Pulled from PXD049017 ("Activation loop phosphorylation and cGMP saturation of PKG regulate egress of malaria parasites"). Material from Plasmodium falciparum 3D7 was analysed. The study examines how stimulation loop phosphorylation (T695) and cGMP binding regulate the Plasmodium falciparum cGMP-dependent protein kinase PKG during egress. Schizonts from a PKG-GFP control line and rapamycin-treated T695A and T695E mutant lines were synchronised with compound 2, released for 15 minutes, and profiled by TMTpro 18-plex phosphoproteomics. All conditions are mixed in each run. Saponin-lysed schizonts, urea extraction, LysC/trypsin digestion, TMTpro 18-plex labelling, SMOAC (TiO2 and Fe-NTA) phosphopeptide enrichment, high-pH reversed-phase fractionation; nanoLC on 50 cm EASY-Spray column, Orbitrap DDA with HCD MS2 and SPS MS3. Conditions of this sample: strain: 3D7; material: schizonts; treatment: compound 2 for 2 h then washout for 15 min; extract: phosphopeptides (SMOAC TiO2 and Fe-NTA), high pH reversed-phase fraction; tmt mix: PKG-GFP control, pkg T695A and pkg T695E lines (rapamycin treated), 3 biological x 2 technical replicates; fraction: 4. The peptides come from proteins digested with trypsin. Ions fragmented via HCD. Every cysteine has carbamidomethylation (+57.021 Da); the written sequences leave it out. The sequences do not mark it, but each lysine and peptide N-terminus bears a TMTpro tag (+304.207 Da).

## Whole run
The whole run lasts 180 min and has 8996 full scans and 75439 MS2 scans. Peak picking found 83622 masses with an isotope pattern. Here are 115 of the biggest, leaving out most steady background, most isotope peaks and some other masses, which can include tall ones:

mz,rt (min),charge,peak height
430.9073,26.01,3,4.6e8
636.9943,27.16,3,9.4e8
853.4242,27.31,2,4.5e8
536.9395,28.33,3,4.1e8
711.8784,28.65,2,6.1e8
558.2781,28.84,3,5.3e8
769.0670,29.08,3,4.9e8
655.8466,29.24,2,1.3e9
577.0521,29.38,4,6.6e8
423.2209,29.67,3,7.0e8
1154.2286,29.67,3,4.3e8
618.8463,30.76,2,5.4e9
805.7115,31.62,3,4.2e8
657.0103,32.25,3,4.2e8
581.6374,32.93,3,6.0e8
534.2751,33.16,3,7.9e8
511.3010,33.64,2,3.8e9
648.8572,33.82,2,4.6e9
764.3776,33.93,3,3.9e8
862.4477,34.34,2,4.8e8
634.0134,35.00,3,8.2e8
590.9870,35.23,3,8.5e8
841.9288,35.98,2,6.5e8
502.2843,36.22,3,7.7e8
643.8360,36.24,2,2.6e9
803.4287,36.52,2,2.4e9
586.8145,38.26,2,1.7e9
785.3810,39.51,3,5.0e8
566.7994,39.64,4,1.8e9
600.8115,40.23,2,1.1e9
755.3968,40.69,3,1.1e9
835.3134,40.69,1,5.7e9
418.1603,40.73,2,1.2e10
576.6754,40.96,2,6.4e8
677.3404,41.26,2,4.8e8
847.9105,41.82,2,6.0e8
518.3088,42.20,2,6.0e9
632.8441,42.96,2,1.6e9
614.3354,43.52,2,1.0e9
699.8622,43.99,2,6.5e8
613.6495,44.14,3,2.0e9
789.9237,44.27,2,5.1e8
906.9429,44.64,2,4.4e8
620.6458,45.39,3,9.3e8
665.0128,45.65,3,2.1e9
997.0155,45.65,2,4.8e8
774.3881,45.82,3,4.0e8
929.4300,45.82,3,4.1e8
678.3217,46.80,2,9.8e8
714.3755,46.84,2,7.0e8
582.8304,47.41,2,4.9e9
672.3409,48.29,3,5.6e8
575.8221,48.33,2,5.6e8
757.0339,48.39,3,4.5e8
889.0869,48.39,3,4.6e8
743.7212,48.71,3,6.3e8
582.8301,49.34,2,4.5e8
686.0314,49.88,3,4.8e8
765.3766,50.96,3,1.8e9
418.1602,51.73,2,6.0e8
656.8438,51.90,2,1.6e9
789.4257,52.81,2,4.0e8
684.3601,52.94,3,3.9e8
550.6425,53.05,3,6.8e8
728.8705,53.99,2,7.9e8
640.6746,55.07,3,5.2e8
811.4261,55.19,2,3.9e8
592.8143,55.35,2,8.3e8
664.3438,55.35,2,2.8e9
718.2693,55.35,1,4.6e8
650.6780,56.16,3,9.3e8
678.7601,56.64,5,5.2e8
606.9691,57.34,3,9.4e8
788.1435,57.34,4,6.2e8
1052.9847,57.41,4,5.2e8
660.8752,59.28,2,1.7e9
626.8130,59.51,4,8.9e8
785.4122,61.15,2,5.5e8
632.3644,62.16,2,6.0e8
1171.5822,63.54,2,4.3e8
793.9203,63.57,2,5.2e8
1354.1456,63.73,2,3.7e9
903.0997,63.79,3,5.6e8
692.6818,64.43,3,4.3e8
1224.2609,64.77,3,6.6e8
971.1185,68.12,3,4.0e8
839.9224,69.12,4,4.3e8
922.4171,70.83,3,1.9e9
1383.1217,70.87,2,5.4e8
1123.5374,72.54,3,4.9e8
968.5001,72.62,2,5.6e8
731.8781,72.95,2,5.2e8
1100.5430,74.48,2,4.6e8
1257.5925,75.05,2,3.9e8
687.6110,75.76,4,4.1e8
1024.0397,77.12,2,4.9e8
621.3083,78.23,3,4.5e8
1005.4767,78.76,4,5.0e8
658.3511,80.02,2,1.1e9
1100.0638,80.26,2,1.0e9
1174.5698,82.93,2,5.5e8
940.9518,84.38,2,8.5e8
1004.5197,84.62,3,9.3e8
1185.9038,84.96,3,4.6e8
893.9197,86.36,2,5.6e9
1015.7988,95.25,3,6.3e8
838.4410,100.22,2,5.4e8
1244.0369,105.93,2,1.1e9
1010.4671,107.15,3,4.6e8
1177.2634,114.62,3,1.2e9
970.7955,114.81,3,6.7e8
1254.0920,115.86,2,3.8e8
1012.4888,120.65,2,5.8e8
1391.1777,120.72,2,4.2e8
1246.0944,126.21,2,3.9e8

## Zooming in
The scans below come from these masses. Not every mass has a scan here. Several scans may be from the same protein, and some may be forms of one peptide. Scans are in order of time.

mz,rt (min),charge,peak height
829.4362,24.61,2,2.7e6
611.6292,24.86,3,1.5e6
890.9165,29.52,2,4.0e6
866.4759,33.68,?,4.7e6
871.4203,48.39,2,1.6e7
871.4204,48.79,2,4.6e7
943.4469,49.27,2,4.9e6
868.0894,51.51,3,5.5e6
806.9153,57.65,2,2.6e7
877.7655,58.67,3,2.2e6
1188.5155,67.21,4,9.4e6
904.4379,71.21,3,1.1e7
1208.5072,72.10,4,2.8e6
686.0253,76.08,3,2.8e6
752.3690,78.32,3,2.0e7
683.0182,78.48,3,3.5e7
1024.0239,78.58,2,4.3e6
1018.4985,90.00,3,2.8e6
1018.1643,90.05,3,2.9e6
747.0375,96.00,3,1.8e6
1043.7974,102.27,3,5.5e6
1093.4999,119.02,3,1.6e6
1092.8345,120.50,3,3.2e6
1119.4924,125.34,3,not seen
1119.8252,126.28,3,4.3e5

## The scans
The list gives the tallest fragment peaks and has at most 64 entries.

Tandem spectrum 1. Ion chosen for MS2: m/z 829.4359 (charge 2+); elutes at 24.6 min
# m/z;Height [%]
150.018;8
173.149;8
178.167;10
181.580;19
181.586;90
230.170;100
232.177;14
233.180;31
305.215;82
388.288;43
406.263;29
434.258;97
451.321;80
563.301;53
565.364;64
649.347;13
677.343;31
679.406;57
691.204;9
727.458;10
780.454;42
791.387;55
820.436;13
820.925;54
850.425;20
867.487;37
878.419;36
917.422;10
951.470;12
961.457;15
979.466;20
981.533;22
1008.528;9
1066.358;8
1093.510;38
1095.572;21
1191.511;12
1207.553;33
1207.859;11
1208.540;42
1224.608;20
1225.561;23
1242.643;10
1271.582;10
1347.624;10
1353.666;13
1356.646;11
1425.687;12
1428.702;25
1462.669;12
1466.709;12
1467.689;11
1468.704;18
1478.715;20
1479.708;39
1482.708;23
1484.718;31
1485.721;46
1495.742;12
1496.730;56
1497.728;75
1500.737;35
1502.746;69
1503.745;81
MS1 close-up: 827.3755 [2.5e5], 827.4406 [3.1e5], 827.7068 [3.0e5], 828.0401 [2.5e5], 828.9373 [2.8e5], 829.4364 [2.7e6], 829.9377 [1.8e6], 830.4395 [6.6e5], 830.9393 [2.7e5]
Putative IDs:
#1 EENNSTNNK (prob. 99%)
Fragment assignments: 305.215 [cleaved tag]; 406.263 [a1]; 434.258 [b1]; 451.321 [y1]; 563.301 [b2]; 565.364 [y2]; 649.347 [a3]; 677.343 [b3]; 679.406 [y3]; 780.454 [y4]; 791.387 [b4]; 820.436 [p-18^2]; 820.925 [p-17^2]; 850.425 [a5]; 867.487 [y5]; 878.419 [b5]; 951.470 [a6]; 961.457 [b6-18]; 979.466 [b6]; 981.533 [y6]; 1093.510 [b7]; 1095.572 [y7]; 1207.553 [b8]; 1224.608 [y8]

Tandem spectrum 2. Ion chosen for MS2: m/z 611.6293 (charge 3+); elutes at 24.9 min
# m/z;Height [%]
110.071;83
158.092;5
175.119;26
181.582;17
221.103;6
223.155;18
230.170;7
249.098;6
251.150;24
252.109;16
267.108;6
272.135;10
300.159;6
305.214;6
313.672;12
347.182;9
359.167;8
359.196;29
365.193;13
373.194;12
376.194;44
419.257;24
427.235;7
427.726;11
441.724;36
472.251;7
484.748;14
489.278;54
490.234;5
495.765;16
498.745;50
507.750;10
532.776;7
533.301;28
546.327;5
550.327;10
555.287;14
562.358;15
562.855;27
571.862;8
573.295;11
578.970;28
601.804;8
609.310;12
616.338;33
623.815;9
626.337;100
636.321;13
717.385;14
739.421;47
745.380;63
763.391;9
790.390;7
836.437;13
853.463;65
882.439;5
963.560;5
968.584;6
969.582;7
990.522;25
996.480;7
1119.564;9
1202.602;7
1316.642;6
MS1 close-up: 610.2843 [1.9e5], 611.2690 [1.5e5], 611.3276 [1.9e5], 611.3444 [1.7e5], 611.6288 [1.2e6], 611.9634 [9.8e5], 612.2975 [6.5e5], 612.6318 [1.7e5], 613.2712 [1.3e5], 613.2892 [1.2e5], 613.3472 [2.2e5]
Putative IDs:
#1 NNT(+79.97)EHNIHISNR (prob. 99%)
Fragment assignments: 110.071 [imm H]; 158.092 [y1-17]; 175.119 [y1]; 223.155 [internal-IH-28]; 249.098 [internal-EH-18]; 251.150 [internal-IH]; 252.109 [internal-HN]; 267.108 [internal-EH]; 272.135 [y2-17]; 305.214 [cleaved tag]; 313.672 [y5^2]; 359.167 [y3-17]; 365.193 [internal-HNI]; 376.194 [y3]; 419.257 [b1]; 427.235 [y7^2]; 441.724 [b5-98^2]; 472.251 [y4-17]; 489.278 [y4]; 495.765 [y8^2]; 498.745 [b6-98^2]; 533.301 [b2]; 555.287 [b7-98^2]; 578.970 [p-98^3]; 601.804 [y10-98^2]; 609.310 [y5-17]; 616.338 [b3-98]; 623.815 [b8-98^2]; 626.337 [y5]; 739.421 [y6]; 745.380 [b4-98]; 836.437 [y7-17]; 853.463 [y7]; 882.439 [b5-98]; 990.522 [y8]; 996.480 [b6-98]; 1119.564 [y9]; 1202.602 [y10-98]; 1316.642 [y11-98]

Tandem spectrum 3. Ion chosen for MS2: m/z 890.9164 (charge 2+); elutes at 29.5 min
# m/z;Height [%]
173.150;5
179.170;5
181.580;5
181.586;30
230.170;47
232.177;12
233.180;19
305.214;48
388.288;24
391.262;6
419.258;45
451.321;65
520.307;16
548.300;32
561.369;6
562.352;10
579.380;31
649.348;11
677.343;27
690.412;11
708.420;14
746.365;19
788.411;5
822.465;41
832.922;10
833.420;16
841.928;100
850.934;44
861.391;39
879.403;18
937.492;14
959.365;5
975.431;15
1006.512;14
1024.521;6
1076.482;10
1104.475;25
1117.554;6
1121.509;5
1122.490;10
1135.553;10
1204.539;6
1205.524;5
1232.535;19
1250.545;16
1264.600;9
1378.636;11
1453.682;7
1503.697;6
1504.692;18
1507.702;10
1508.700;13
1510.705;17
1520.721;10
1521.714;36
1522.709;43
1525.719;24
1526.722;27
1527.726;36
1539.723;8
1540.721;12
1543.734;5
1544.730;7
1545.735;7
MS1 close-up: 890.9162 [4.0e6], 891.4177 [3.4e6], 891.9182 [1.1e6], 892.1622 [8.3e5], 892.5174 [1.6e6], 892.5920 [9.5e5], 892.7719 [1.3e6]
Putative IDs:
#1 NEES(+79.97)DNEQK (prob. 99%)
Fragment assignments: 305.214 [cleaved tag]; 391.262 [a1]; 419.258 [b1]; 451.321 [y1]; 520.307 [a2]; 548.300 [b2]; 561.369 [y2-18]; 562.352 [y2-17]; 579.380 [y2]; 649.348 [a3]; 677.343 [b3]; 690.412 [y3-18]; 708.420 [y3]; 746.365 [b4-98]; 822.465 [y4]; 841.928 [p-98^2]; 861.391 [b5-98]; 937.492 [y5]; 959.365 [b5]; 975.431 [b6-98]; 1006.512 [y6-98]; 1135.553 [y7-98]; 1232.535 [b8-98]; 1264.600 [y8-98]

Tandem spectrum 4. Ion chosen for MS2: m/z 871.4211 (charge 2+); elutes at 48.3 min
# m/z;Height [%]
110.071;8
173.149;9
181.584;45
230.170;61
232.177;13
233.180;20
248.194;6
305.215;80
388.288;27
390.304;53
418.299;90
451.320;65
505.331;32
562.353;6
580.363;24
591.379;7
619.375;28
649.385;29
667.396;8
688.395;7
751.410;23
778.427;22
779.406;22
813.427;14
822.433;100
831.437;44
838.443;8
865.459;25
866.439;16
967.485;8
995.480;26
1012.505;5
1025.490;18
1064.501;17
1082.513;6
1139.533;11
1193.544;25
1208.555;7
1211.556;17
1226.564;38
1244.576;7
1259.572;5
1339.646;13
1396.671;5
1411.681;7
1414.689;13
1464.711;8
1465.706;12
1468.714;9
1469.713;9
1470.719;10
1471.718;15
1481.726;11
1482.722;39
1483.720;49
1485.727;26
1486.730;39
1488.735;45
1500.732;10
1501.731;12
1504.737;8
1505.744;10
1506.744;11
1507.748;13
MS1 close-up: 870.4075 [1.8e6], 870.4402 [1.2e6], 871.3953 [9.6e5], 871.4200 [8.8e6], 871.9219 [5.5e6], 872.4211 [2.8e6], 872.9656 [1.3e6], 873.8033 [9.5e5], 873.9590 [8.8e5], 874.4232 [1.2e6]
Putative IDs:
#1 LSNCSES(+79.97)EK (prob. 99%)
Fragment assignments: 305.215 [cleaved tag]; 390.304 [a1]; 418.299 [b1]; 451.320 [y1]; 505.331 [b2]; 562.353 [y2-18]; 580.363 [y2]; 591.379 [a3]; 619.375 [b3]; 649.385 [y3-98]; 751.410 [a4]; 778.427 [y4-98]; 779.406 [b4]; 822.433 [p-98^2]; 838.443 [a5]; 865.459 [y5-98]; 866.439 [b5]; 967.485 [a6]; 995.480 [b6]; 1025.490 [y6-98]; 1064.501 [b7-98]; 1139.533 [y7-98]; 1193.544 [b8-98]; 1226.564 [y8-98]

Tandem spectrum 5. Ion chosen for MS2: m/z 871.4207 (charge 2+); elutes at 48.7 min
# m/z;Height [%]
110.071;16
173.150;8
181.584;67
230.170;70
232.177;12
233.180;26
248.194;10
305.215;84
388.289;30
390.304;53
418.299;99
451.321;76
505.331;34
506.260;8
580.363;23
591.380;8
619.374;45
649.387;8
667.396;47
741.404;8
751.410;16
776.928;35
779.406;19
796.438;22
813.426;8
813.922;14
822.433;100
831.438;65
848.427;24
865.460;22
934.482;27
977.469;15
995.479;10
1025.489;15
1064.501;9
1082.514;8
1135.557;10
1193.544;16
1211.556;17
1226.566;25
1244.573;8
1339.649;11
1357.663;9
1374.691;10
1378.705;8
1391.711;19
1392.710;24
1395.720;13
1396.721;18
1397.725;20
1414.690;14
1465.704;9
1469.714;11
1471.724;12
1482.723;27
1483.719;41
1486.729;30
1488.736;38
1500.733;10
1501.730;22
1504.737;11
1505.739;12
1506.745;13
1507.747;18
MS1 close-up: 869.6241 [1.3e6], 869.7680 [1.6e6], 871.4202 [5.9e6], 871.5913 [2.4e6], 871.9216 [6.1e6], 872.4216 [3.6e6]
The same precursor as scan 4 and at about the same time. A modification may sit on another residue here, which would move the fragments between the two sites. The peaks in common include that scan's b1, b2, b3, b4, y1 and y2.
Putative IDs:
#1 LSNCS(+79.97)ESEK (prob. 98%)
Fragment assignments: 305.215 [cleaved tag]; 390.304 [a1]; 418.299 [b1]; 451.321 [y1]; 505.331 [b2]; 580.363 [y2]; 591.380 [a3]; 619.374 [b3]; 649.387 [y3-18]; 667.396 [y3]; 751.410 [a4]; 779.406 [b4]; 796.438 [y4]; 822.433 [p-98^2]; 848.427 [b5-98]; 865.460 [y5-98]; 977.469 [b6-98]; 1025.489 [y6-98]; 1064.501 [b7-98]; 1193.544 [b8-98]; 1226.566 [y8-98]

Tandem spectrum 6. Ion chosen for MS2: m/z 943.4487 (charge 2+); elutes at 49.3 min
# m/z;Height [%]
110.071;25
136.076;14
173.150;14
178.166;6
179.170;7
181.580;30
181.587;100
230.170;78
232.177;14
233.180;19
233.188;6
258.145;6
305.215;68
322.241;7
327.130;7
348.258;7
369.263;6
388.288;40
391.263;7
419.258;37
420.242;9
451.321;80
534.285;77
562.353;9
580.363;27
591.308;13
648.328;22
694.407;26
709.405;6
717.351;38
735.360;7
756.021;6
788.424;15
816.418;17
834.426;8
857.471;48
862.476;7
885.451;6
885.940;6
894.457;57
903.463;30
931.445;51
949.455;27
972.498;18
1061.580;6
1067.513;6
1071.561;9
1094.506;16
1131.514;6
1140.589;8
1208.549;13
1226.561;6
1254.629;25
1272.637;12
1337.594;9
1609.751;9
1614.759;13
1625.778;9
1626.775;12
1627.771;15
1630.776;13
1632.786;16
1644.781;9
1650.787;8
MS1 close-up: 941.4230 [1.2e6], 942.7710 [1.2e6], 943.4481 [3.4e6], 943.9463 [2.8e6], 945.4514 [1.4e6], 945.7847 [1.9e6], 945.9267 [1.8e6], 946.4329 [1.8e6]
Putative IDs:
#1 NDGGS(+79.97)VDYNEK (prob. 99%)
Fragment assignments: 136.076 [imm Y]; 305.215 [cleaved tag]; 391.263 [a1]; 419.258 [b1]; 451.321 [y1]; 534.285 [b2]; 562.353 [y2-18]; 580.363 [y2]; 591.308 [b3]; 648.328 [b4]; 694.407 [y3]; 717.351 [b5-98]; 816.418 [b6-98]; 857.471 [y4]; 894.457 [p-98^2]; 931.445 [b7-98]; 972.498 [y5]; 1071.561 [y6]; 1094.506 [b8-98]; 1140.589 [y7-98]; 1208.549 [b9-98]; 1254.629 [y9-98]; 1337.594 [b10-98]

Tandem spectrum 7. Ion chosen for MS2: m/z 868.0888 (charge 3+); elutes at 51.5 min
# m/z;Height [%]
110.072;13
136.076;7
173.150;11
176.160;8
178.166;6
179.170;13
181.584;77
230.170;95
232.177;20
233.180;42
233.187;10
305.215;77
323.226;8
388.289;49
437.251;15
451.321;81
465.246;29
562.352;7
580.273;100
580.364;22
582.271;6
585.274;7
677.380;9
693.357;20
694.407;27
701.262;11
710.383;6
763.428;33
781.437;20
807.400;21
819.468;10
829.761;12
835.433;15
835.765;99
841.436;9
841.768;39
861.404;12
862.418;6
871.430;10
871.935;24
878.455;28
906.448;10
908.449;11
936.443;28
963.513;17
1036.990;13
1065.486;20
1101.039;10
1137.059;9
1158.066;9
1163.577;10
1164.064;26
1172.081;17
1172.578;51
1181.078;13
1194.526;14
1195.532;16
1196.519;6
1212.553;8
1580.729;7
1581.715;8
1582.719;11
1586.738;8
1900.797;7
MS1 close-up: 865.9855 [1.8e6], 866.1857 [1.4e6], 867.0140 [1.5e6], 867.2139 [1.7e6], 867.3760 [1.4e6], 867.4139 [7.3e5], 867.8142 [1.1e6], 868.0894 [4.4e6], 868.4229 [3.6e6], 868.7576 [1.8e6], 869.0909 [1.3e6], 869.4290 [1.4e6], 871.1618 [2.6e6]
Putative IDs:
#1 CDLNEEEKDS(+79.97)NEK (prob. 99%)
Fragment assignments: 305.215 [cleaved tag]; 437.251 [a1]; 451.321 [y1]; 465.246 [b1]; 562.352 [y2-18]; 580.273 [b2]; 580.364 [y2]; 677.380 [y3-17]; 693.357 [b3]; 694.407 [y3]; 763.428 [y4-98]; 807.400 [b4]; 835.433 [p-98^3]; 861.404 [y4]; 862.418 [p-17^3]; 871.430 [b9^2]; 878.455 [y5-98]; 908.449 [a5]; 936.443 [b5]; 1065.486 [b6]; 1194.526 [b7]; 1195.532 [b7 M+1]

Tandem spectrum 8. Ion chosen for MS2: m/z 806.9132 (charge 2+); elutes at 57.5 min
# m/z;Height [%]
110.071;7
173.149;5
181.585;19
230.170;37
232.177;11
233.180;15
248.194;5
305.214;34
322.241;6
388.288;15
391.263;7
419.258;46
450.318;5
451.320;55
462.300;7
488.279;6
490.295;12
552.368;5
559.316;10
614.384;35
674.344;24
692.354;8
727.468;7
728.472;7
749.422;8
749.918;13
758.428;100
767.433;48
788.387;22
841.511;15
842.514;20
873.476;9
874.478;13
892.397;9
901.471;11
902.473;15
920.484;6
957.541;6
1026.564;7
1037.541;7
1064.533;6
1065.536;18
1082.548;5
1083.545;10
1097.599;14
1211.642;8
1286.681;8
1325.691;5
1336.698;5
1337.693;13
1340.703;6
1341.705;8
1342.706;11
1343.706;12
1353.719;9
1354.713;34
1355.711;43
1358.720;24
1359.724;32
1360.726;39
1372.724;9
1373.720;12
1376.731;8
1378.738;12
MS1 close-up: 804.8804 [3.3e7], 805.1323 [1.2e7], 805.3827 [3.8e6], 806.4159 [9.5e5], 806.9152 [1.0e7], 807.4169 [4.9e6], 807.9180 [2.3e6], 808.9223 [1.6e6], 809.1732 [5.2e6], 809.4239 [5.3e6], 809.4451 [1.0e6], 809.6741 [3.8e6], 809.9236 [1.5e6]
Putative IDs:
#1 NAS(+79.97)DNIYK (prob. 99%)
Fragment assignments: 305.214 [cleaved tag]; 391.263 [a1]; 419.258 [b1]; 451.320 [y1]; 462.300 [a2]; 490.295 [b2]; 559.316 [b3-98]; 614.384 [y2]; 674.344 [b4-98]; 727.468 [y3]; 788.387 [b5-98]; 841.511 [y4]; 901.471 [b6-98]; 1064.533 [b7-98]

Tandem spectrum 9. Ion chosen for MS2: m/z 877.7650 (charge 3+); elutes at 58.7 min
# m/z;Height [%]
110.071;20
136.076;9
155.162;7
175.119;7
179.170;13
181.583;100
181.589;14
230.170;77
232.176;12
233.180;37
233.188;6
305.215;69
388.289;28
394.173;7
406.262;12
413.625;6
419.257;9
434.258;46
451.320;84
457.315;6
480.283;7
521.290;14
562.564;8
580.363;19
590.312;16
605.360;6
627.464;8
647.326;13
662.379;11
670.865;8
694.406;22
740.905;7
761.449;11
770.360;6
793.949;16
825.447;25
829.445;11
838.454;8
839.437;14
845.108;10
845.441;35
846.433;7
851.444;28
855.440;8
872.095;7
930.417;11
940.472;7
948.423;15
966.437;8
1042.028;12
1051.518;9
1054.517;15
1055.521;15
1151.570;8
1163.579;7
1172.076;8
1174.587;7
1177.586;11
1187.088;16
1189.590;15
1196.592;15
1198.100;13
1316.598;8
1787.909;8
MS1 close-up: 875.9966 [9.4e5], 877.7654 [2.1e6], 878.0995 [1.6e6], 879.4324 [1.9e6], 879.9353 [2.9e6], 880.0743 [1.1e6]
Putative IDs:
#1 ESS(+79.97)GGEDVKNDMNEK (prob. 98%)
Fragment assignments: 305.215 [cleaved tag]; 406.262 [a1]; 434.258 [b1]; 451.320 [y1]; 521.290 [b2]; 580.363 [y2]; 590.312 [b3-98]; 647.326 [b4-98]; 662.379 [internal-KND]; 694.406 [y3]; 761.449 [internal-DVKN]; 825.447 [y4]; 845.108 [p-98^3]; 872.095 [p-17^3]; 940.472 [y5]; 948.423 [b7-98]; 1054.517 [y6]; 1055.521 [y6 M+1]

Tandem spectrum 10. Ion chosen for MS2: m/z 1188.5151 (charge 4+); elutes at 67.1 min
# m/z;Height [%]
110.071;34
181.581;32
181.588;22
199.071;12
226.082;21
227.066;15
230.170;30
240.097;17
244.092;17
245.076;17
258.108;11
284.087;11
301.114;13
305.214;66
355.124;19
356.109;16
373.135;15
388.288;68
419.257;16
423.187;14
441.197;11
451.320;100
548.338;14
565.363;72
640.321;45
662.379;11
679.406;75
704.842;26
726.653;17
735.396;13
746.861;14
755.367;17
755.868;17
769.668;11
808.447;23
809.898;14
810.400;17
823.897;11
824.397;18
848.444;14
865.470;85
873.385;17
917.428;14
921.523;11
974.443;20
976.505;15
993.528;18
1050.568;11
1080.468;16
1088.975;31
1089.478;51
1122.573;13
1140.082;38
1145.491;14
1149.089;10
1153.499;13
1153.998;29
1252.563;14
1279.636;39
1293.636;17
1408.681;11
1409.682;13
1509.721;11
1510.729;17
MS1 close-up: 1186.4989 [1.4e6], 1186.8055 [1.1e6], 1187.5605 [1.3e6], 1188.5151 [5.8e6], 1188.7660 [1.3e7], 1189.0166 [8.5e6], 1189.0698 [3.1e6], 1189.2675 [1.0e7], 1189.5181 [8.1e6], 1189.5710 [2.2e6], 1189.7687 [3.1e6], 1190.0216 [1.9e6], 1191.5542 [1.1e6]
Putative IDs:
#1 RNFAQENDETHGEDNDELT(+79.97)DEEQDELGNEQGENNK (prob. 99%)
Fragment assignments: 110.071 [imm H]; 226.082 [internal-EN-18]; 227.066 [internal-DE-18]; 240.097 [internal-QE-18]; 244.092 [internal-EN]; 245.076 [internal-DE]; 258.108 [internal-QE]; 301.114 [internal-GNE]; 305.214 [cleaved tag]; 355.124 [internal-EQD-18]; 373.135 [internal-EQD]; 451.320 [y1]; 548.338 [y2-17]; 565.363 [y2]; 640.321 [b8^2]; 662.379 [y3-17]; 679.406 [y3]; 704.842 [b9^2]; 746.861 [b10-17^2]; 755.367 [b10^2]; 755.868 [b10^2 M+1]; 808.447 [y4]; 823.897 [b11^2]; 824.397 [b11^2 M+1]; 848.444 [y5-17]; 865.470 [y5]; 921.523 [b5]; 974.443 [b14^2]; 976.505 [y6-17]; 993.528 [y6]; 1050.568 [b6]; 1080.468 [b16-17^2]; 1088.975 [b16^2]; 1089.478 [b16^2 M+1]; 1122.573 [y7]; 1153.499 [b17^2]; 1153.998 [b17^2 M+1]; 1279.636 [b8]; 1293.636 [y9]; 1408.681 [b9]; 1409.682 [b9 M+1]; 1509.721 [b10]; 1510.729 [b10 M+1]

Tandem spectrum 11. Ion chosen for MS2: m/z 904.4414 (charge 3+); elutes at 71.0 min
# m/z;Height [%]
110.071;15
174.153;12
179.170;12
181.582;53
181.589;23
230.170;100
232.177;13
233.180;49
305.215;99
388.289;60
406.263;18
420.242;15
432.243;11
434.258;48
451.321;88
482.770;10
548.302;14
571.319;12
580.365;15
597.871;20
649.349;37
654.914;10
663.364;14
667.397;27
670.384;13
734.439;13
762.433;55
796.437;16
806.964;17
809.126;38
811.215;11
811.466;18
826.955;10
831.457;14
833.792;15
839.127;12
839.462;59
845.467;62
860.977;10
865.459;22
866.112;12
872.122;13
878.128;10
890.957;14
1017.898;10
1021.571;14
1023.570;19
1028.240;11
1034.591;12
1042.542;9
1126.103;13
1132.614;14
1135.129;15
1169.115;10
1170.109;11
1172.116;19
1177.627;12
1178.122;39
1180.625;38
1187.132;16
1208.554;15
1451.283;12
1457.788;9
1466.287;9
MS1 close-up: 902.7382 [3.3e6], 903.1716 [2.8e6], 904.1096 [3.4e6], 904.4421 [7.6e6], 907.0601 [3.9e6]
Relative to scan 5, this peptide measures about 969.48 Da heavier. Recurring here: that scan's y1, y2, y3 and y4.
Putative IDs:
#1 ENTIKLS(+79.97)NCS(+79.97)ESEK (prob. 99%)
Fragment assignments: 305.215 [cleaved tag]; 406.263 [a1]; 434.258 [b1]; 451.321 [y1]; 548.302 [b2]; 580.365 [y2]; 597.871 [b5^2]; 649.349 [b3]; 667.397 [y3]; 734.439 [a4]; 762.433 [b4]; 796.437 [y4]; 865.459 [y5-98]; 1457.788 [b7-17]

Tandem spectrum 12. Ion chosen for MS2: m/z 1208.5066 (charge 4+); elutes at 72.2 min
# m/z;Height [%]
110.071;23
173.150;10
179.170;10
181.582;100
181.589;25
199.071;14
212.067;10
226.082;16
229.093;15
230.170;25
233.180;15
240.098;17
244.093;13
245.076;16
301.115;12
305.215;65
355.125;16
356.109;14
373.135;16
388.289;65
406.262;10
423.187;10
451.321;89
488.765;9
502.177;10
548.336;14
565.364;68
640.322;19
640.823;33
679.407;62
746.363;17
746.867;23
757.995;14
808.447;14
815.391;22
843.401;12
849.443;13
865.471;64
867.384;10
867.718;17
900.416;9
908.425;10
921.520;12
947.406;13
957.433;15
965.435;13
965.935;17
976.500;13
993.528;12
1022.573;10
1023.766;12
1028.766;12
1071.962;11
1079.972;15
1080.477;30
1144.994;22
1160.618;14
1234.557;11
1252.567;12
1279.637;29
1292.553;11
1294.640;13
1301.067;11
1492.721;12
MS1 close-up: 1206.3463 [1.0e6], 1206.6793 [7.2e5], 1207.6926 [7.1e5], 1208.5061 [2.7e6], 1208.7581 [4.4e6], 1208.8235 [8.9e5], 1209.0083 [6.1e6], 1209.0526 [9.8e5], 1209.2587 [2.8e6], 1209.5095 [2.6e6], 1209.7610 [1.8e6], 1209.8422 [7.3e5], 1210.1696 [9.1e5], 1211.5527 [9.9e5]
Against scan 10, this peptide measures about 79.97 Da heavier. Recurring here: that scan's b8, b8^2, y1, y2, y3, y4, y5 and y6.
Putative IDs:
#1 RNFAQENDET(+79.97)HGEDNDELT(+79.97)DEEQDELGNEQGENNK (prob. 90%)
Fragment assignments: 110.071 [imm H]; 301.115 [internal-GNE]; 305.215 [cleaved tag]; 355.125 [internal-EQD-18]; 373.135 [internal-EQD]; 451.321 [y1]; 502.177 [internal-DEEQ]; 548.336 [y2-17]; 565.364 [y2]; 640.322 [b8^2]; 679.407 [y3]; 746.363 [b10-98^2]; 746.867 [b10-98^2 M+1]; 808.447 [y4]; 843.401 [b12-98^2]; 865.471 [y5]; 921.520 [b5]; 965.435 [b14-98^2]; 965.935 [b14-98^2 M+1]; 976.500 [y6-17]; 993.528 [y6]; 1079.972 [b16-98^2]; 1080.477 [b16-98^2 M+1]; 1279.637 [b8]

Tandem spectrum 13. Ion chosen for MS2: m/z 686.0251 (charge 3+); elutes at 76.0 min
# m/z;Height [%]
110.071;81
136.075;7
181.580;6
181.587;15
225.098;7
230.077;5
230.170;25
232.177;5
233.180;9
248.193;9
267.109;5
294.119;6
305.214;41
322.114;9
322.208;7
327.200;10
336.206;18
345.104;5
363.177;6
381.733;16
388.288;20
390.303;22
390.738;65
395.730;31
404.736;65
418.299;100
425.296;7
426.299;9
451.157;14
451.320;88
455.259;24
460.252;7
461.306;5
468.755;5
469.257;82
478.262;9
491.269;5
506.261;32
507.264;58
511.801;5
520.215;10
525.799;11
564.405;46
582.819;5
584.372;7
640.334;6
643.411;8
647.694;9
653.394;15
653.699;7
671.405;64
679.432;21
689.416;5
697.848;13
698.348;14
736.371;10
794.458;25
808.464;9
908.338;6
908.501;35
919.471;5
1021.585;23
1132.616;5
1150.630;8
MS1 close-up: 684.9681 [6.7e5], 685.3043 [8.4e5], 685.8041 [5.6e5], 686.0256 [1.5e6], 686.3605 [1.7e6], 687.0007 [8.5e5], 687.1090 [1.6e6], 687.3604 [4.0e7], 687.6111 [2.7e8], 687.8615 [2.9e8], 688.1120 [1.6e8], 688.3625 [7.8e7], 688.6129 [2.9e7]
Putative IDs:
#1 LPS(+79.97)SHELNDDIK (prob. 70%)
#2 LPSS(+79.97)HELNDDIK (prob. 25%)
Fragment assignments (best match): 110.071 [imm H]; 225.098 [internal-SH]; 230.077 [internal-ND]; 267.109 [internal-HE]; 305.214 [cleaved tag]; 345.104 [internal-NDD]; 390.303 [a1]; 404.736 [b5-98^2]; 418.299 [b1]; 451.320 [y1]; 469.257 [b6-98^2]; 525.799 [b7-98^2]; 564.405 [y2]; 582.819 [b8-98^2]; 584.372 [b3-98]; 640.334 [b9-98^2]; 671.405 [b4-98]; 679.432 [y3]; 697.848 [b10-98^2]; 698.348 [b10-98^2 M+1]; 794.458 [y4]; 808.464 [b5-98]; 908.501 [y5]; 1021.585 [y6]; 1132.616 [y7-18]; 1150.630 [y7]

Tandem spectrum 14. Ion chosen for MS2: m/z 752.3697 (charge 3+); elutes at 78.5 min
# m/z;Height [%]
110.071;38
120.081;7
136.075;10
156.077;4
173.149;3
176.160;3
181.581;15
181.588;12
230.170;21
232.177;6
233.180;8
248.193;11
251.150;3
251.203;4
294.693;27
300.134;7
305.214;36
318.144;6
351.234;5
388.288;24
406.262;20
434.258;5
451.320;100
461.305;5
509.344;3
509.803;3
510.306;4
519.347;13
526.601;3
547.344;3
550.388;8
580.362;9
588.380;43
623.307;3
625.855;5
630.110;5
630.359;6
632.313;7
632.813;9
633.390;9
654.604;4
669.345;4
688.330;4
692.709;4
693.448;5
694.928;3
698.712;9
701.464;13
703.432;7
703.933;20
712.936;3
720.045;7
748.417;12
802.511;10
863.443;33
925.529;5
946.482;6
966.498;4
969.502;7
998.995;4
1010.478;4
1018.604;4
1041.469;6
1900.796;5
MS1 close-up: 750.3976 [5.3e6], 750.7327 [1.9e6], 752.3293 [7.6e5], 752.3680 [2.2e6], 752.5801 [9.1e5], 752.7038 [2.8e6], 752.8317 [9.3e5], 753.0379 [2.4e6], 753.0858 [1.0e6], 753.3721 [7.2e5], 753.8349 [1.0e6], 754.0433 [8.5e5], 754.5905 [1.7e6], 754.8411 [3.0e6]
Putative IDs:
#1 TLNDDM(+15.99)ES(+79.97)FTLHK (prob. 99%)
Fragment assignments: 110.071 [imm H]; 120.081 [imm F]; 251.150 [internal-LH]; 294.693 [y2^2]; 305.214 [cleaved tag]; 351.234 [y3^2]; 406.262 [b1]; 451.320 [y1]; 509.803 [y6-98^2]; 510.306 [y6-98^2 M+1]; 519.347 [b2]; 588.380 [y2]; 633.390 [b3]; 701.464 [y3]; 748.417 [b4]; 802.511 [y4]; 863.443 [b5]; 946.482 [b6-64]; 1010.478 [b6]; 1018.604 [y6-98]

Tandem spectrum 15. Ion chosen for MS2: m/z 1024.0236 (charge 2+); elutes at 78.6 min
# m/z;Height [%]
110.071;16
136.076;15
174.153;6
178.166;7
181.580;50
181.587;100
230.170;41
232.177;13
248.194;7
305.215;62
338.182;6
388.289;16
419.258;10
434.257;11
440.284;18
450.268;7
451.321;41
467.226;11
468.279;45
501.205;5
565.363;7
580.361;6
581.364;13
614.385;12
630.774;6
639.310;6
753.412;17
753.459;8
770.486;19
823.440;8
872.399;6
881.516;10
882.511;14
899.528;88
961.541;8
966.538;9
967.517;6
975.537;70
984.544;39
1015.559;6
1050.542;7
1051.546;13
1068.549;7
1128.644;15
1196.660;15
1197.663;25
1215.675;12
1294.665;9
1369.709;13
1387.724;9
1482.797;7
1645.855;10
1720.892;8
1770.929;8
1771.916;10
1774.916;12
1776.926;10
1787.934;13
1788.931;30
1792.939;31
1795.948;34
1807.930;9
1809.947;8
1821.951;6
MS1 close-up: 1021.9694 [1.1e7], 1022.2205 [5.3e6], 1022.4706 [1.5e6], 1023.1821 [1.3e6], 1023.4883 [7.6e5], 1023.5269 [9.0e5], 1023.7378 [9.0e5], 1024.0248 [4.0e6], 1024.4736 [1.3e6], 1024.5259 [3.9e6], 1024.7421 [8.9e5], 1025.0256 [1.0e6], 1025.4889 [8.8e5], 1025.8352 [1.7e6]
Putative IDs:
#1 YLGDS(+79.97)LDERYK (prob. 99%)
Fragment assignments: 136.076 [imm Y]; 305.215 [cleaved tag]; 440.284 [a1]; 451.321 [y1]; 468.279 [b1]; 581.364 [b2]; 614.385 [y2]; 639.310 [y7-17^2]; 753.412 [b4]; 753.459 [y3-17]; 770.486 [y3]; 881.516 [y4-18]; 882.511 [y4-17]; 899.528 [y4]; 1050.542 [b7-98]; 1196.660 [y7-98]

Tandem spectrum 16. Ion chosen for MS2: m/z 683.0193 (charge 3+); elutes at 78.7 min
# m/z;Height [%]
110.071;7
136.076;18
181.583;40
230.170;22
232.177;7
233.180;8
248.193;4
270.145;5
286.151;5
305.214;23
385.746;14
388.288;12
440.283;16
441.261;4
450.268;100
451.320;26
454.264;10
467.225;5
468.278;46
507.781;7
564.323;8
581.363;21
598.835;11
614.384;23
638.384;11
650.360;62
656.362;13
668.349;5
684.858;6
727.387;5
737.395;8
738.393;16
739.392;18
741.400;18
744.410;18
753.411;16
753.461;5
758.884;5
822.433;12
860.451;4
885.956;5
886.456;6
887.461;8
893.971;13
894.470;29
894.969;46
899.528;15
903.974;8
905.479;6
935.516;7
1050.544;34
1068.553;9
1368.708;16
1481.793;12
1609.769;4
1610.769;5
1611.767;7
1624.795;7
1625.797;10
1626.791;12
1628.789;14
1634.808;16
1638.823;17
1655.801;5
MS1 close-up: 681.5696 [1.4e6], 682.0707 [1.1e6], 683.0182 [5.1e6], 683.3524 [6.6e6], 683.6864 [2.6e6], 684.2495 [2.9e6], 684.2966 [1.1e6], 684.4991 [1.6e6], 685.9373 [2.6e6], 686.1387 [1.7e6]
The same neutral mass as scan 15, at another charge and at about the same time. Recurring here: that scan's b1, b2, b4, y1, y2 and y4.
Putative IDs:
#1 YLGDS(+79.97)LDERYK (prob. 99%)
Fragment assignments: 136.076 [imm Y]; 286.151 [internal-ER]; 305.214 [cleaved tag]; 385.746 [y3^2]; 440.283 [a1]; 441.261 [y4-18^2]; 450.268 [y4^2]; 451.320 [y1]; 468.278 [b1]; 507.781 [y5^2]; 564.323 [y6^2]; 581.363 [b2]; 598.835 [y7-98^2]; 614.384 [y2]; 638.384 [b3]; 650.360 [p-98^3]; 668.349 [b9-98^2]; 684.858 [y9-98^2]; 741.400 [y10-98^2]; 753.411 [b4]; 753.461 [y3-17]; 822.433 [b5-98]; 899.528 [y4]; 935.516 [b6-98]; 1050.544 [b7-98]; 1368.708 [y9-98]; 1481.793 [y10-98]

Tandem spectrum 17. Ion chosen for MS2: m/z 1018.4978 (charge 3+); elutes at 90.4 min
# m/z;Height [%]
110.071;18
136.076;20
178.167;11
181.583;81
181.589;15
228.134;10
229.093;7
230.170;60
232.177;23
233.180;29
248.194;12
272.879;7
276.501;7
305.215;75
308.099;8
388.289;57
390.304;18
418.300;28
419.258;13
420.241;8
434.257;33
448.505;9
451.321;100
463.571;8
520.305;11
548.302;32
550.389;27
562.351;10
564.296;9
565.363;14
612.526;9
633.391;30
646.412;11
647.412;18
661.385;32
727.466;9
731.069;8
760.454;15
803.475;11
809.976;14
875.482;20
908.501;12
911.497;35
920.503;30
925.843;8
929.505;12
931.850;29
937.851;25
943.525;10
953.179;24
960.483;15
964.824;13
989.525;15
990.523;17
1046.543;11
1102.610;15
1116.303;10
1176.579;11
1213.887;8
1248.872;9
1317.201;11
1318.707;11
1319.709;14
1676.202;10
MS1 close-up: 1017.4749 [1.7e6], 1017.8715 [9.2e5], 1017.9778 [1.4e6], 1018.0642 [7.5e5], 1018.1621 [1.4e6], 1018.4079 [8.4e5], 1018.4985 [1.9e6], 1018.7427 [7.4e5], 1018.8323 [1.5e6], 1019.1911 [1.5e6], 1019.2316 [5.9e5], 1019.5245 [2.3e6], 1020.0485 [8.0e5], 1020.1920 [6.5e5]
Putative IDs:
#1 ENIVDNIM(+15.99)KES(+79.97)S(+79.97)GGEDVK picked at isotope +1 (prob. 99%)
Fragment assignments: 305.215 [cleaved tag]; 434.257 [b1]; 451.321 [y1]; 520.305 [a2]; 548.302 [b2]; 550.389 [y2]; 633.391 [a3]; 647.412 [y3-18]; 661.385 [b3]; 760.454 [b4]; 875.482 [b5]; 908.501 [y6]; 989.525 [b6]; 990.523 [b6 M+1]; 1102.610 [b7]

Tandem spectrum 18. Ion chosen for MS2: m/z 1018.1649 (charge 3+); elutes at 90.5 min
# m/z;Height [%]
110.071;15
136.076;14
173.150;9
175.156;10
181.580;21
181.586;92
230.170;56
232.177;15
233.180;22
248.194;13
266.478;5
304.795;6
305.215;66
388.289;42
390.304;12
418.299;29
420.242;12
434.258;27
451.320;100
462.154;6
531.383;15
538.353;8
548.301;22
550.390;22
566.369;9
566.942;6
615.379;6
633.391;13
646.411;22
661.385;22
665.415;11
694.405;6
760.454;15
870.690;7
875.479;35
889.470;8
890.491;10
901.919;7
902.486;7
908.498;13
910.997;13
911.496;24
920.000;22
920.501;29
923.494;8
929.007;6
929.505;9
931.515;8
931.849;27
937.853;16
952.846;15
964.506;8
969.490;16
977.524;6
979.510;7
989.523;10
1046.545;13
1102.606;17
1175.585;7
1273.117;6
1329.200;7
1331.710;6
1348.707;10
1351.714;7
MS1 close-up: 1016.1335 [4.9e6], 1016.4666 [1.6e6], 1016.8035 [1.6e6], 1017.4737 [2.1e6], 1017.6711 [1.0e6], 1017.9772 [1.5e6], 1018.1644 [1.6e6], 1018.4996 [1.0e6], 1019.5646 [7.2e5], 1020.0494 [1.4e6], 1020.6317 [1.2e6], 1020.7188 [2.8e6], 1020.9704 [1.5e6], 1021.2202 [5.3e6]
Putative IDs:
#1 ENIVDNIM(+15.99)KES(+79.97)S(+79.97)GGEDVK (prob. 99%)
Fragment assignments: 305.215 [cleaved tag]; 434.258 [b1]; 451.320 [y1]; 548.301 [b2]; 550.390 [y2]; 633.391 [a3]; 661.385 [b3]; 665.415 [y3]; 760.454 [b4]; 875.479 [b5]; 890.491 [y6-18]; 908.498 [y6]; 977.524 [y7-98]; 989.523 [b6]; 1102.606 [b7]

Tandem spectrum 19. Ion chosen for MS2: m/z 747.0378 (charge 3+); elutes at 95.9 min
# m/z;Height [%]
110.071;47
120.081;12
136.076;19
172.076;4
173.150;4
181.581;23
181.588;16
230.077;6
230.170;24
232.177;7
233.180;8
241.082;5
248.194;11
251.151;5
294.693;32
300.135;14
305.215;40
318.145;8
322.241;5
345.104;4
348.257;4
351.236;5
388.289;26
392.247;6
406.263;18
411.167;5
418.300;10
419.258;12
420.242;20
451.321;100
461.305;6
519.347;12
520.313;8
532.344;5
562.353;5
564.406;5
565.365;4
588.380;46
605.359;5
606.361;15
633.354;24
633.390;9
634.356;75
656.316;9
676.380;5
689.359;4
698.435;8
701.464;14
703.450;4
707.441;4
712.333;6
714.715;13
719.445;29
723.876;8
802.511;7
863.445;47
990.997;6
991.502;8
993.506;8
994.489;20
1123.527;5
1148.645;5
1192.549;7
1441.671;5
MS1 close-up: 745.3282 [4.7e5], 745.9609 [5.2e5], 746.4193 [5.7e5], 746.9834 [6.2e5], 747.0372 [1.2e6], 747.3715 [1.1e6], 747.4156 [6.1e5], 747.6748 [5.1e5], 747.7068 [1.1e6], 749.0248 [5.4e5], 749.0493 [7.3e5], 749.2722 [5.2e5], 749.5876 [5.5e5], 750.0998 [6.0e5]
Compared with scan 14, this peptide measures about 16.00 Da lighter. Shared peaks include scan 14's b3, b5, y1, y2, y2^2, y3, y3^2 and y4. Moved by the same mass: scan 14's b6 to 994.489.
Putative IDs:
#1 TLNDDMES(+79.97)FTLHK (prob. 99%)
Fragment assignments: 110.071 [imm H]; 120.081 [imm F]; 230.077 [internal-ND]; 251.151 [internal-LH]; 294.693 [y2^2]; 305.215 [cleaved tag]; 345.104 [internal-NDD]; 351.236 [y3^2]; 406.263 [b1]; 451.321 [y1]; 519.347 [b2]; 588.380 [y2]; 633.390 [b3]; 701.464 [y3]; 802.511 [y4]; 863.445 [b5]; 994.489 [b6]; 1123.527 [b7]; 1192.549 [b8-98]

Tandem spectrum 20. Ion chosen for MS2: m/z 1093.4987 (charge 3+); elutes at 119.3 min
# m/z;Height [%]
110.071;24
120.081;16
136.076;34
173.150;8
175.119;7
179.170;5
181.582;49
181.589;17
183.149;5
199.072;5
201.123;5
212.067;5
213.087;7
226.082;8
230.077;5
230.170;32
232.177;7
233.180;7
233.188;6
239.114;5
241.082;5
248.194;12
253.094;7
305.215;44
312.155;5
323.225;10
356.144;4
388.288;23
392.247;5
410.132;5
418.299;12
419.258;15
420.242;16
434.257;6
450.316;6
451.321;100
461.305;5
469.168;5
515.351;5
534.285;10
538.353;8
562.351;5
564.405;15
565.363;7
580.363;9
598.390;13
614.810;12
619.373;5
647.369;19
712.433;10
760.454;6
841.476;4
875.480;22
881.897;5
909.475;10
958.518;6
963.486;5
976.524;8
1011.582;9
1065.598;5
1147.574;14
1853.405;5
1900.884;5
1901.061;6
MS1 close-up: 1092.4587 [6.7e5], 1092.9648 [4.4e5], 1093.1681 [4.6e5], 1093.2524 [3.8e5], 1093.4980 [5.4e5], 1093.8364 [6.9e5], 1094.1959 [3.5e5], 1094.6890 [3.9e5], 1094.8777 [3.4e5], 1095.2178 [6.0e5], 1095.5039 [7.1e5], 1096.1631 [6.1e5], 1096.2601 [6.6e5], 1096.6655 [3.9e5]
Putative IDs:
#1 DNLLDTHDS(+79.97)FDSDYEN(+0.98)GLENFK picked at isotope +1 (prob. 35%)
#2 DNLLDTHDSFDSDY(+79.97)ENGLENFK picked at isotope +2 (prob. 20%)
#3 DNLLDTHDS(+79.97)FDSDYENGLENFK picked at isotope +2 (prob. 15%)
#4 DNLLDTHDSFDS(+79.97)DYENGLENFK picked at isotope +2 (prob. 15%)
Fragment assignments (best match): 110.071 [imm H]; 120.081 [imm F]; 136.076 [imm Y]; 239.114 [internal-TH]; 253.094 [internal-HD]; 305.215 [cleaved tag]; 392.247 [a1]; 420.242 [b1]; 451.321 [y1]; 469.168 [internal-DTHD]; 534.285 [b2]; 598.390 [y2]; 614.810 [b8^2]; 619.373 [a3]; 647.369 [b3]; 712.433 [y3]; 760.454 [b4]; 841.476 [y4]; 875.480 [b5]; 958.518 [b6-18]; 976.524 [b6]; 1011.582 [y6]

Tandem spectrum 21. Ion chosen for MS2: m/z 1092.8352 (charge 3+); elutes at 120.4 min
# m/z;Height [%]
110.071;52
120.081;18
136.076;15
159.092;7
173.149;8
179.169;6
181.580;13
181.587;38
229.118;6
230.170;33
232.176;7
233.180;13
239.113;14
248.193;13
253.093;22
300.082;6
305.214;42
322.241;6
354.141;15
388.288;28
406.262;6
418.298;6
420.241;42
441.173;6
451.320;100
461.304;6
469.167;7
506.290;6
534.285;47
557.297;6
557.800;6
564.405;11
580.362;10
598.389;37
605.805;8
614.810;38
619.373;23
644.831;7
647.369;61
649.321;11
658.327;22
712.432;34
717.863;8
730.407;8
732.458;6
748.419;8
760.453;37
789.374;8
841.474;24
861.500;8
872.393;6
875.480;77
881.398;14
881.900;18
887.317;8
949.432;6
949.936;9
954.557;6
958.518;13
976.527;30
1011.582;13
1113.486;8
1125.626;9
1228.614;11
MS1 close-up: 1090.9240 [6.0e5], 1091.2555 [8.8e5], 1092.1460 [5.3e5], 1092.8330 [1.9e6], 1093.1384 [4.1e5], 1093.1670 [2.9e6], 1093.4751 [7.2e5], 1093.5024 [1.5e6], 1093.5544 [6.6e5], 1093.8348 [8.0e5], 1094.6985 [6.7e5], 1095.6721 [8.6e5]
Putative IDs:
#1 DNLLDTHDSFDS(+79.97)DYENGLENFK (prob. 90%)
#2 DNLLDTHDS(+79.97)FDSDYENGLENFK (prob. 5%)
Fragment assignments (best match): 110.071 [imm H]; 120.081 [imm F]; 136.076 [imm Y]; 229.118 [internal-LD]; 239.113 [internal-TH]; 253.093 [internal-HD]; 305.214 [cleaved tag]; 354.141 [internal-DTH]; 420.241 [b1]; 441.173 [internal-THDS]; 451.320 [y1]; 469.167 [internal-DTHD]; 506.290 [y6^2]; 534.285 [b2]; 557.297 [b7^2]; 557.800 [b7^2 M+1]; 598.389 [y2]; 605.805 [b8-18^2]; 614.810 [b8^2]; 619.373 [a3]; 647.369 [b3]; 649.321 [b9-18^2]; 658.327 [b9^2]; 712.432 [y3]; 732.458 [a4]; 760.453 [b4]; 789.374 [b11^2]; 841.474 [y4]; 875.480 [b5]; 881.398 [b13-98^2]; 881.900 [b13-98^2 M+1]; 954.557 [y5]; 958.518 [b6-18]; 976.527 [b6]; 1011.582 [y6]; 1125.626 [y7]; 1228.614 [b8]

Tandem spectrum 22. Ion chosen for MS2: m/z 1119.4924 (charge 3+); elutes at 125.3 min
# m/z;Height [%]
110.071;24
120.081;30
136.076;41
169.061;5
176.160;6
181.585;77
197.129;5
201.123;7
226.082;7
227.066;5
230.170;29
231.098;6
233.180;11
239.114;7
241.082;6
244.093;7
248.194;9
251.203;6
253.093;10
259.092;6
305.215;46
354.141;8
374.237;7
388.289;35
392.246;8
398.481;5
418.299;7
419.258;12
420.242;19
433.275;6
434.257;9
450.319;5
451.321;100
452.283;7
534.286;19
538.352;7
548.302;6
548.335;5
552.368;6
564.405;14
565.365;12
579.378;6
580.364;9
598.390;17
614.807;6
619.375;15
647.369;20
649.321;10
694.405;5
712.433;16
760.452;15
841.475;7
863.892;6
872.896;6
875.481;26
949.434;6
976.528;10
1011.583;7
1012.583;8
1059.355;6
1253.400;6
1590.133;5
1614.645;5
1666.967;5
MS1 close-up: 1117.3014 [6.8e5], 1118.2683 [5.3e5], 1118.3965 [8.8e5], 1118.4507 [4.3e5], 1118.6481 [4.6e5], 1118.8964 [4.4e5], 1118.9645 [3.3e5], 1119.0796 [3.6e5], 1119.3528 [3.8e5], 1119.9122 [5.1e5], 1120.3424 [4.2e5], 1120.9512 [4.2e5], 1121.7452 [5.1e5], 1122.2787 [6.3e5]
Relative to scan 21, this peptide measures about 79.97 Da heavier. Recurring here: scan 21's b5, b6, b8^2, y1, y2, y3, y4 and y6.
Putative IDs:
#1 DNLLDTHDS(+79.97)FDS(+79.97)DYENGLENFK (prob. 65%)
#2 DNLLDTHDS(+79.97)FDSDY(+79.97)ENGLENFK (prob. 25%)
Fragment assignments (best match): 110.071 [imm H]; 120.081 [imm F]; 136.076 [imm Y]; 226.082 [internal-EN-18]; 239.114 [internal-TH]; 244.093 [internal-EN]; 253.093 [internal-HD]; 305.215 [cleaved tag]; 354.141 [internal-DTH]; 392.246 [a1]; 420.242 [b1]; 451.321 [y1]; 534.286 [b2]; 598.390 [y2]; 614.807 [b8^2]; 619.375 [a3]; 647.369 [b3]; 649.321 [b9-98^2]; 712.433 [y3]; 760.452 [b4]; 841.475 [y4]; 875.481 [b5]; 976.528 [b6]; 1011.583 [y6]; 1012.583 [y6 M+1]

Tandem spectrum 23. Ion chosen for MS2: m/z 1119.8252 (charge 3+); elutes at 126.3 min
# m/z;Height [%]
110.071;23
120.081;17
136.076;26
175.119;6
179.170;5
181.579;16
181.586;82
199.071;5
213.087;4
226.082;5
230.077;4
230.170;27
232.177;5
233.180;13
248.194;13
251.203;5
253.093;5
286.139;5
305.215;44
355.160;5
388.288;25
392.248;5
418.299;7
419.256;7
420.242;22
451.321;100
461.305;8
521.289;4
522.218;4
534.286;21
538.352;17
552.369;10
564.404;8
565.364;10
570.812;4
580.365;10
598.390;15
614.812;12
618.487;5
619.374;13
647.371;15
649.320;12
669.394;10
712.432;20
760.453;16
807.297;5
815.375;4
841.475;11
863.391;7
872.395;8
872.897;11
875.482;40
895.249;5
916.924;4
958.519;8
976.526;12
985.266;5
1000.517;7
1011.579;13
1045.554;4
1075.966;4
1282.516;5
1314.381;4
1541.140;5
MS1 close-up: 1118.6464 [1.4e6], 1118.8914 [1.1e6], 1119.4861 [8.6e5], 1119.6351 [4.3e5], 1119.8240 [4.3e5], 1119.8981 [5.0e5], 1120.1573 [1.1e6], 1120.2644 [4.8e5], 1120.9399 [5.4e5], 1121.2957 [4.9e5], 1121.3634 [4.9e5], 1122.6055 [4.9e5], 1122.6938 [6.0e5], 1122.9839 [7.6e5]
Putative IDs:
#1 DNLLDTHDS(+79.97)FDS(+79.97)DYENGLENFK picked at isotope +1 (prob. 60%)
#2 DNLLDTHDS(+79.97)FDSDY(+79.97)ENGLENFK picked at isotope +1 (prob. 25%)
#3 DNLLDTHDS(+79.97)FDS(+79.97)DYEN(+0.98)GLENFK (prob. 10%)
Fragment assignments (best match): 110.071 [imm H]; 120.081 [imm F]; 136.076 [imm Y]; 253.093 [internal-HD]; 305.215 [cleaved tag]; 392.248 [a1]; 420.242 [b1]; 451.321 [y1]; 534.286 [b2]; 598.390 [y2]; 614.812 [b8^2]; 619.374 [a3]; 647.371 [b3]; 649.320 [b9-98^2]; 712.432 [y3]; 760.453 [b4]; 841.475 [y4]; 875.482 [b5]; 958.519 [b6-18]; 976.526 [b6]; 1011.579 [y6]

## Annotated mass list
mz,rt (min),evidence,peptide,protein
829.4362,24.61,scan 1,EENNSTNNK,"Rab GTPase activator, putative (Q8IKF8)"
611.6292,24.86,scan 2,NNT(+79.97)EHNIHISNR,"Rab GTPase activator, putative (Q8IKF8)"
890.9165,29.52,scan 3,NEES(+79.97)DNEQK,"Rab GTPase activator, putative (Q8IKF8)"
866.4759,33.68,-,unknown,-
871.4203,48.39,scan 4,LSNCSES(+79.97)EK,"Rab GTPase activator, putative (Q8IKF8)"
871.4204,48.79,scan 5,LSNCS(+79.97)ESEK,"Rab GTPase activator, putative (Q8IKF8)"
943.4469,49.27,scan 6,NDGGS(+79.97)VDYNEK,"Rab GTPase activator, putative (Q8IKF8)"
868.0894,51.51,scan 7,CDLNEEEKDS(+79.97)NEK,"Rab GTPase activator, putative (Q8IKF8)"
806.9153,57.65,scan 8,NAS(+79.97)DNIYK,"Rab GTPase activator, putative (Q8IKF8)"
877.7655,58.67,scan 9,ESS(+79.97)GGEDVKNDMNEK,"Rab GTPase activator, putative (Q8IKF8)"
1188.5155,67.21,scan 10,RNFAQENDETHGEDNDELT(+79.97)DEEQDELGNEQGENNK,"Rab GTPase activator, putative (Q8IKF8)"
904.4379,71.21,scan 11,ENTIKLS(+79.97)NCS(+79.97)ESEK,"Rab GTPase activator, putative (Q8IKF8)"
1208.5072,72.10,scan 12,RNFAQENDET(+79.97)HGEDNDELT(+79.97)DEEQDELGNEQGENNK,"Rab GTPase activator, putative (Q8IKF8)"
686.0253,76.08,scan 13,LPS(+79.97)SHELNDDIK (site uncertain),"Rab GTPase activator, putative (Q8IKF8)"
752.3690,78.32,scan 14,TLNDDM(+15.99)ES(+79.97)FTLHK,"Rab GTPase activator, putative (Q8IKF8)"
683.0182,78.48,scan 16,YLGDS(+79.97)LDERYK,"Rab GTPase activator, putative (Q8IKF8)"
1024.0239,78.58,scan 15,YLGDS(+79.97)LDERYK,"Rab GTPase activator, putative (Q8IKF8)"
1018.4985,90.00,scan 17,ENIVDNIM(+15.99)KES(+79.97)S(+79.97)GGEDVK picked at isotope +1,"Rab GTPase activator, putative (Q8IKF8)"
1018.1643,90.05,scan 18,ENIVDNIM(+15.99)KES(+79.97)S(+79.97)GGEDVK,"Rab GTPase activator, putative (Q8IKF8)"
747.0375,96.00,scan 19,TLNDDMES(+79.97)FTLHK,"Rab GTPase activator, putative (Q8IKF8)"
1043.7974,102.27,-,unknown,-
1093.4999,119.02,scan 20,DNLLDTHDS(+79.97)FDSDYEN(+0.98)GLENFK picked at isotope +1 (modification uncertain),"Rab GTPase activator, putative (Q8IKF8)"
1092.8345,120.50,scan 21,DNLLDTHDSFDS(+79.97)DYENGLENFK (site uncertain),"Rab GTPase activator, putative (Q8IKF8)"
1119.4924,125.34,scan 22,DNLLDTHDS(+79.97)FDS(+79.97)DYENGLENFK (site uncertain),"Rab GTPase activator, putative (Q8IKF8)"
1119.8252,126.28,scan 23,DNLLDTHDS(+79.97)FDS(+79.97)DYENGLENFK picked at isotope +1 (modification uncertain),"Rab GTPase activator, putative (Q8IKF8)"

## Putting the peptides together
- Scans 1, 2, 3, 4, 5, 6, 7, 8, 9, 10, 11, 12, 13, 14, 15, 16, 17, 18, 19, 20, 21, 22 and 23: 15 peptides of Rab GTPase activator, putative (PF3D7_1467900, Q8IKF8). These scans cover residues 307-315, 320-333, 388-399, 506-518, 574-584, 588-622, 696-706, 828-840, 1029-1036, 1055-1063, 1077-1110 and 1160-1183 of its 1656 residues.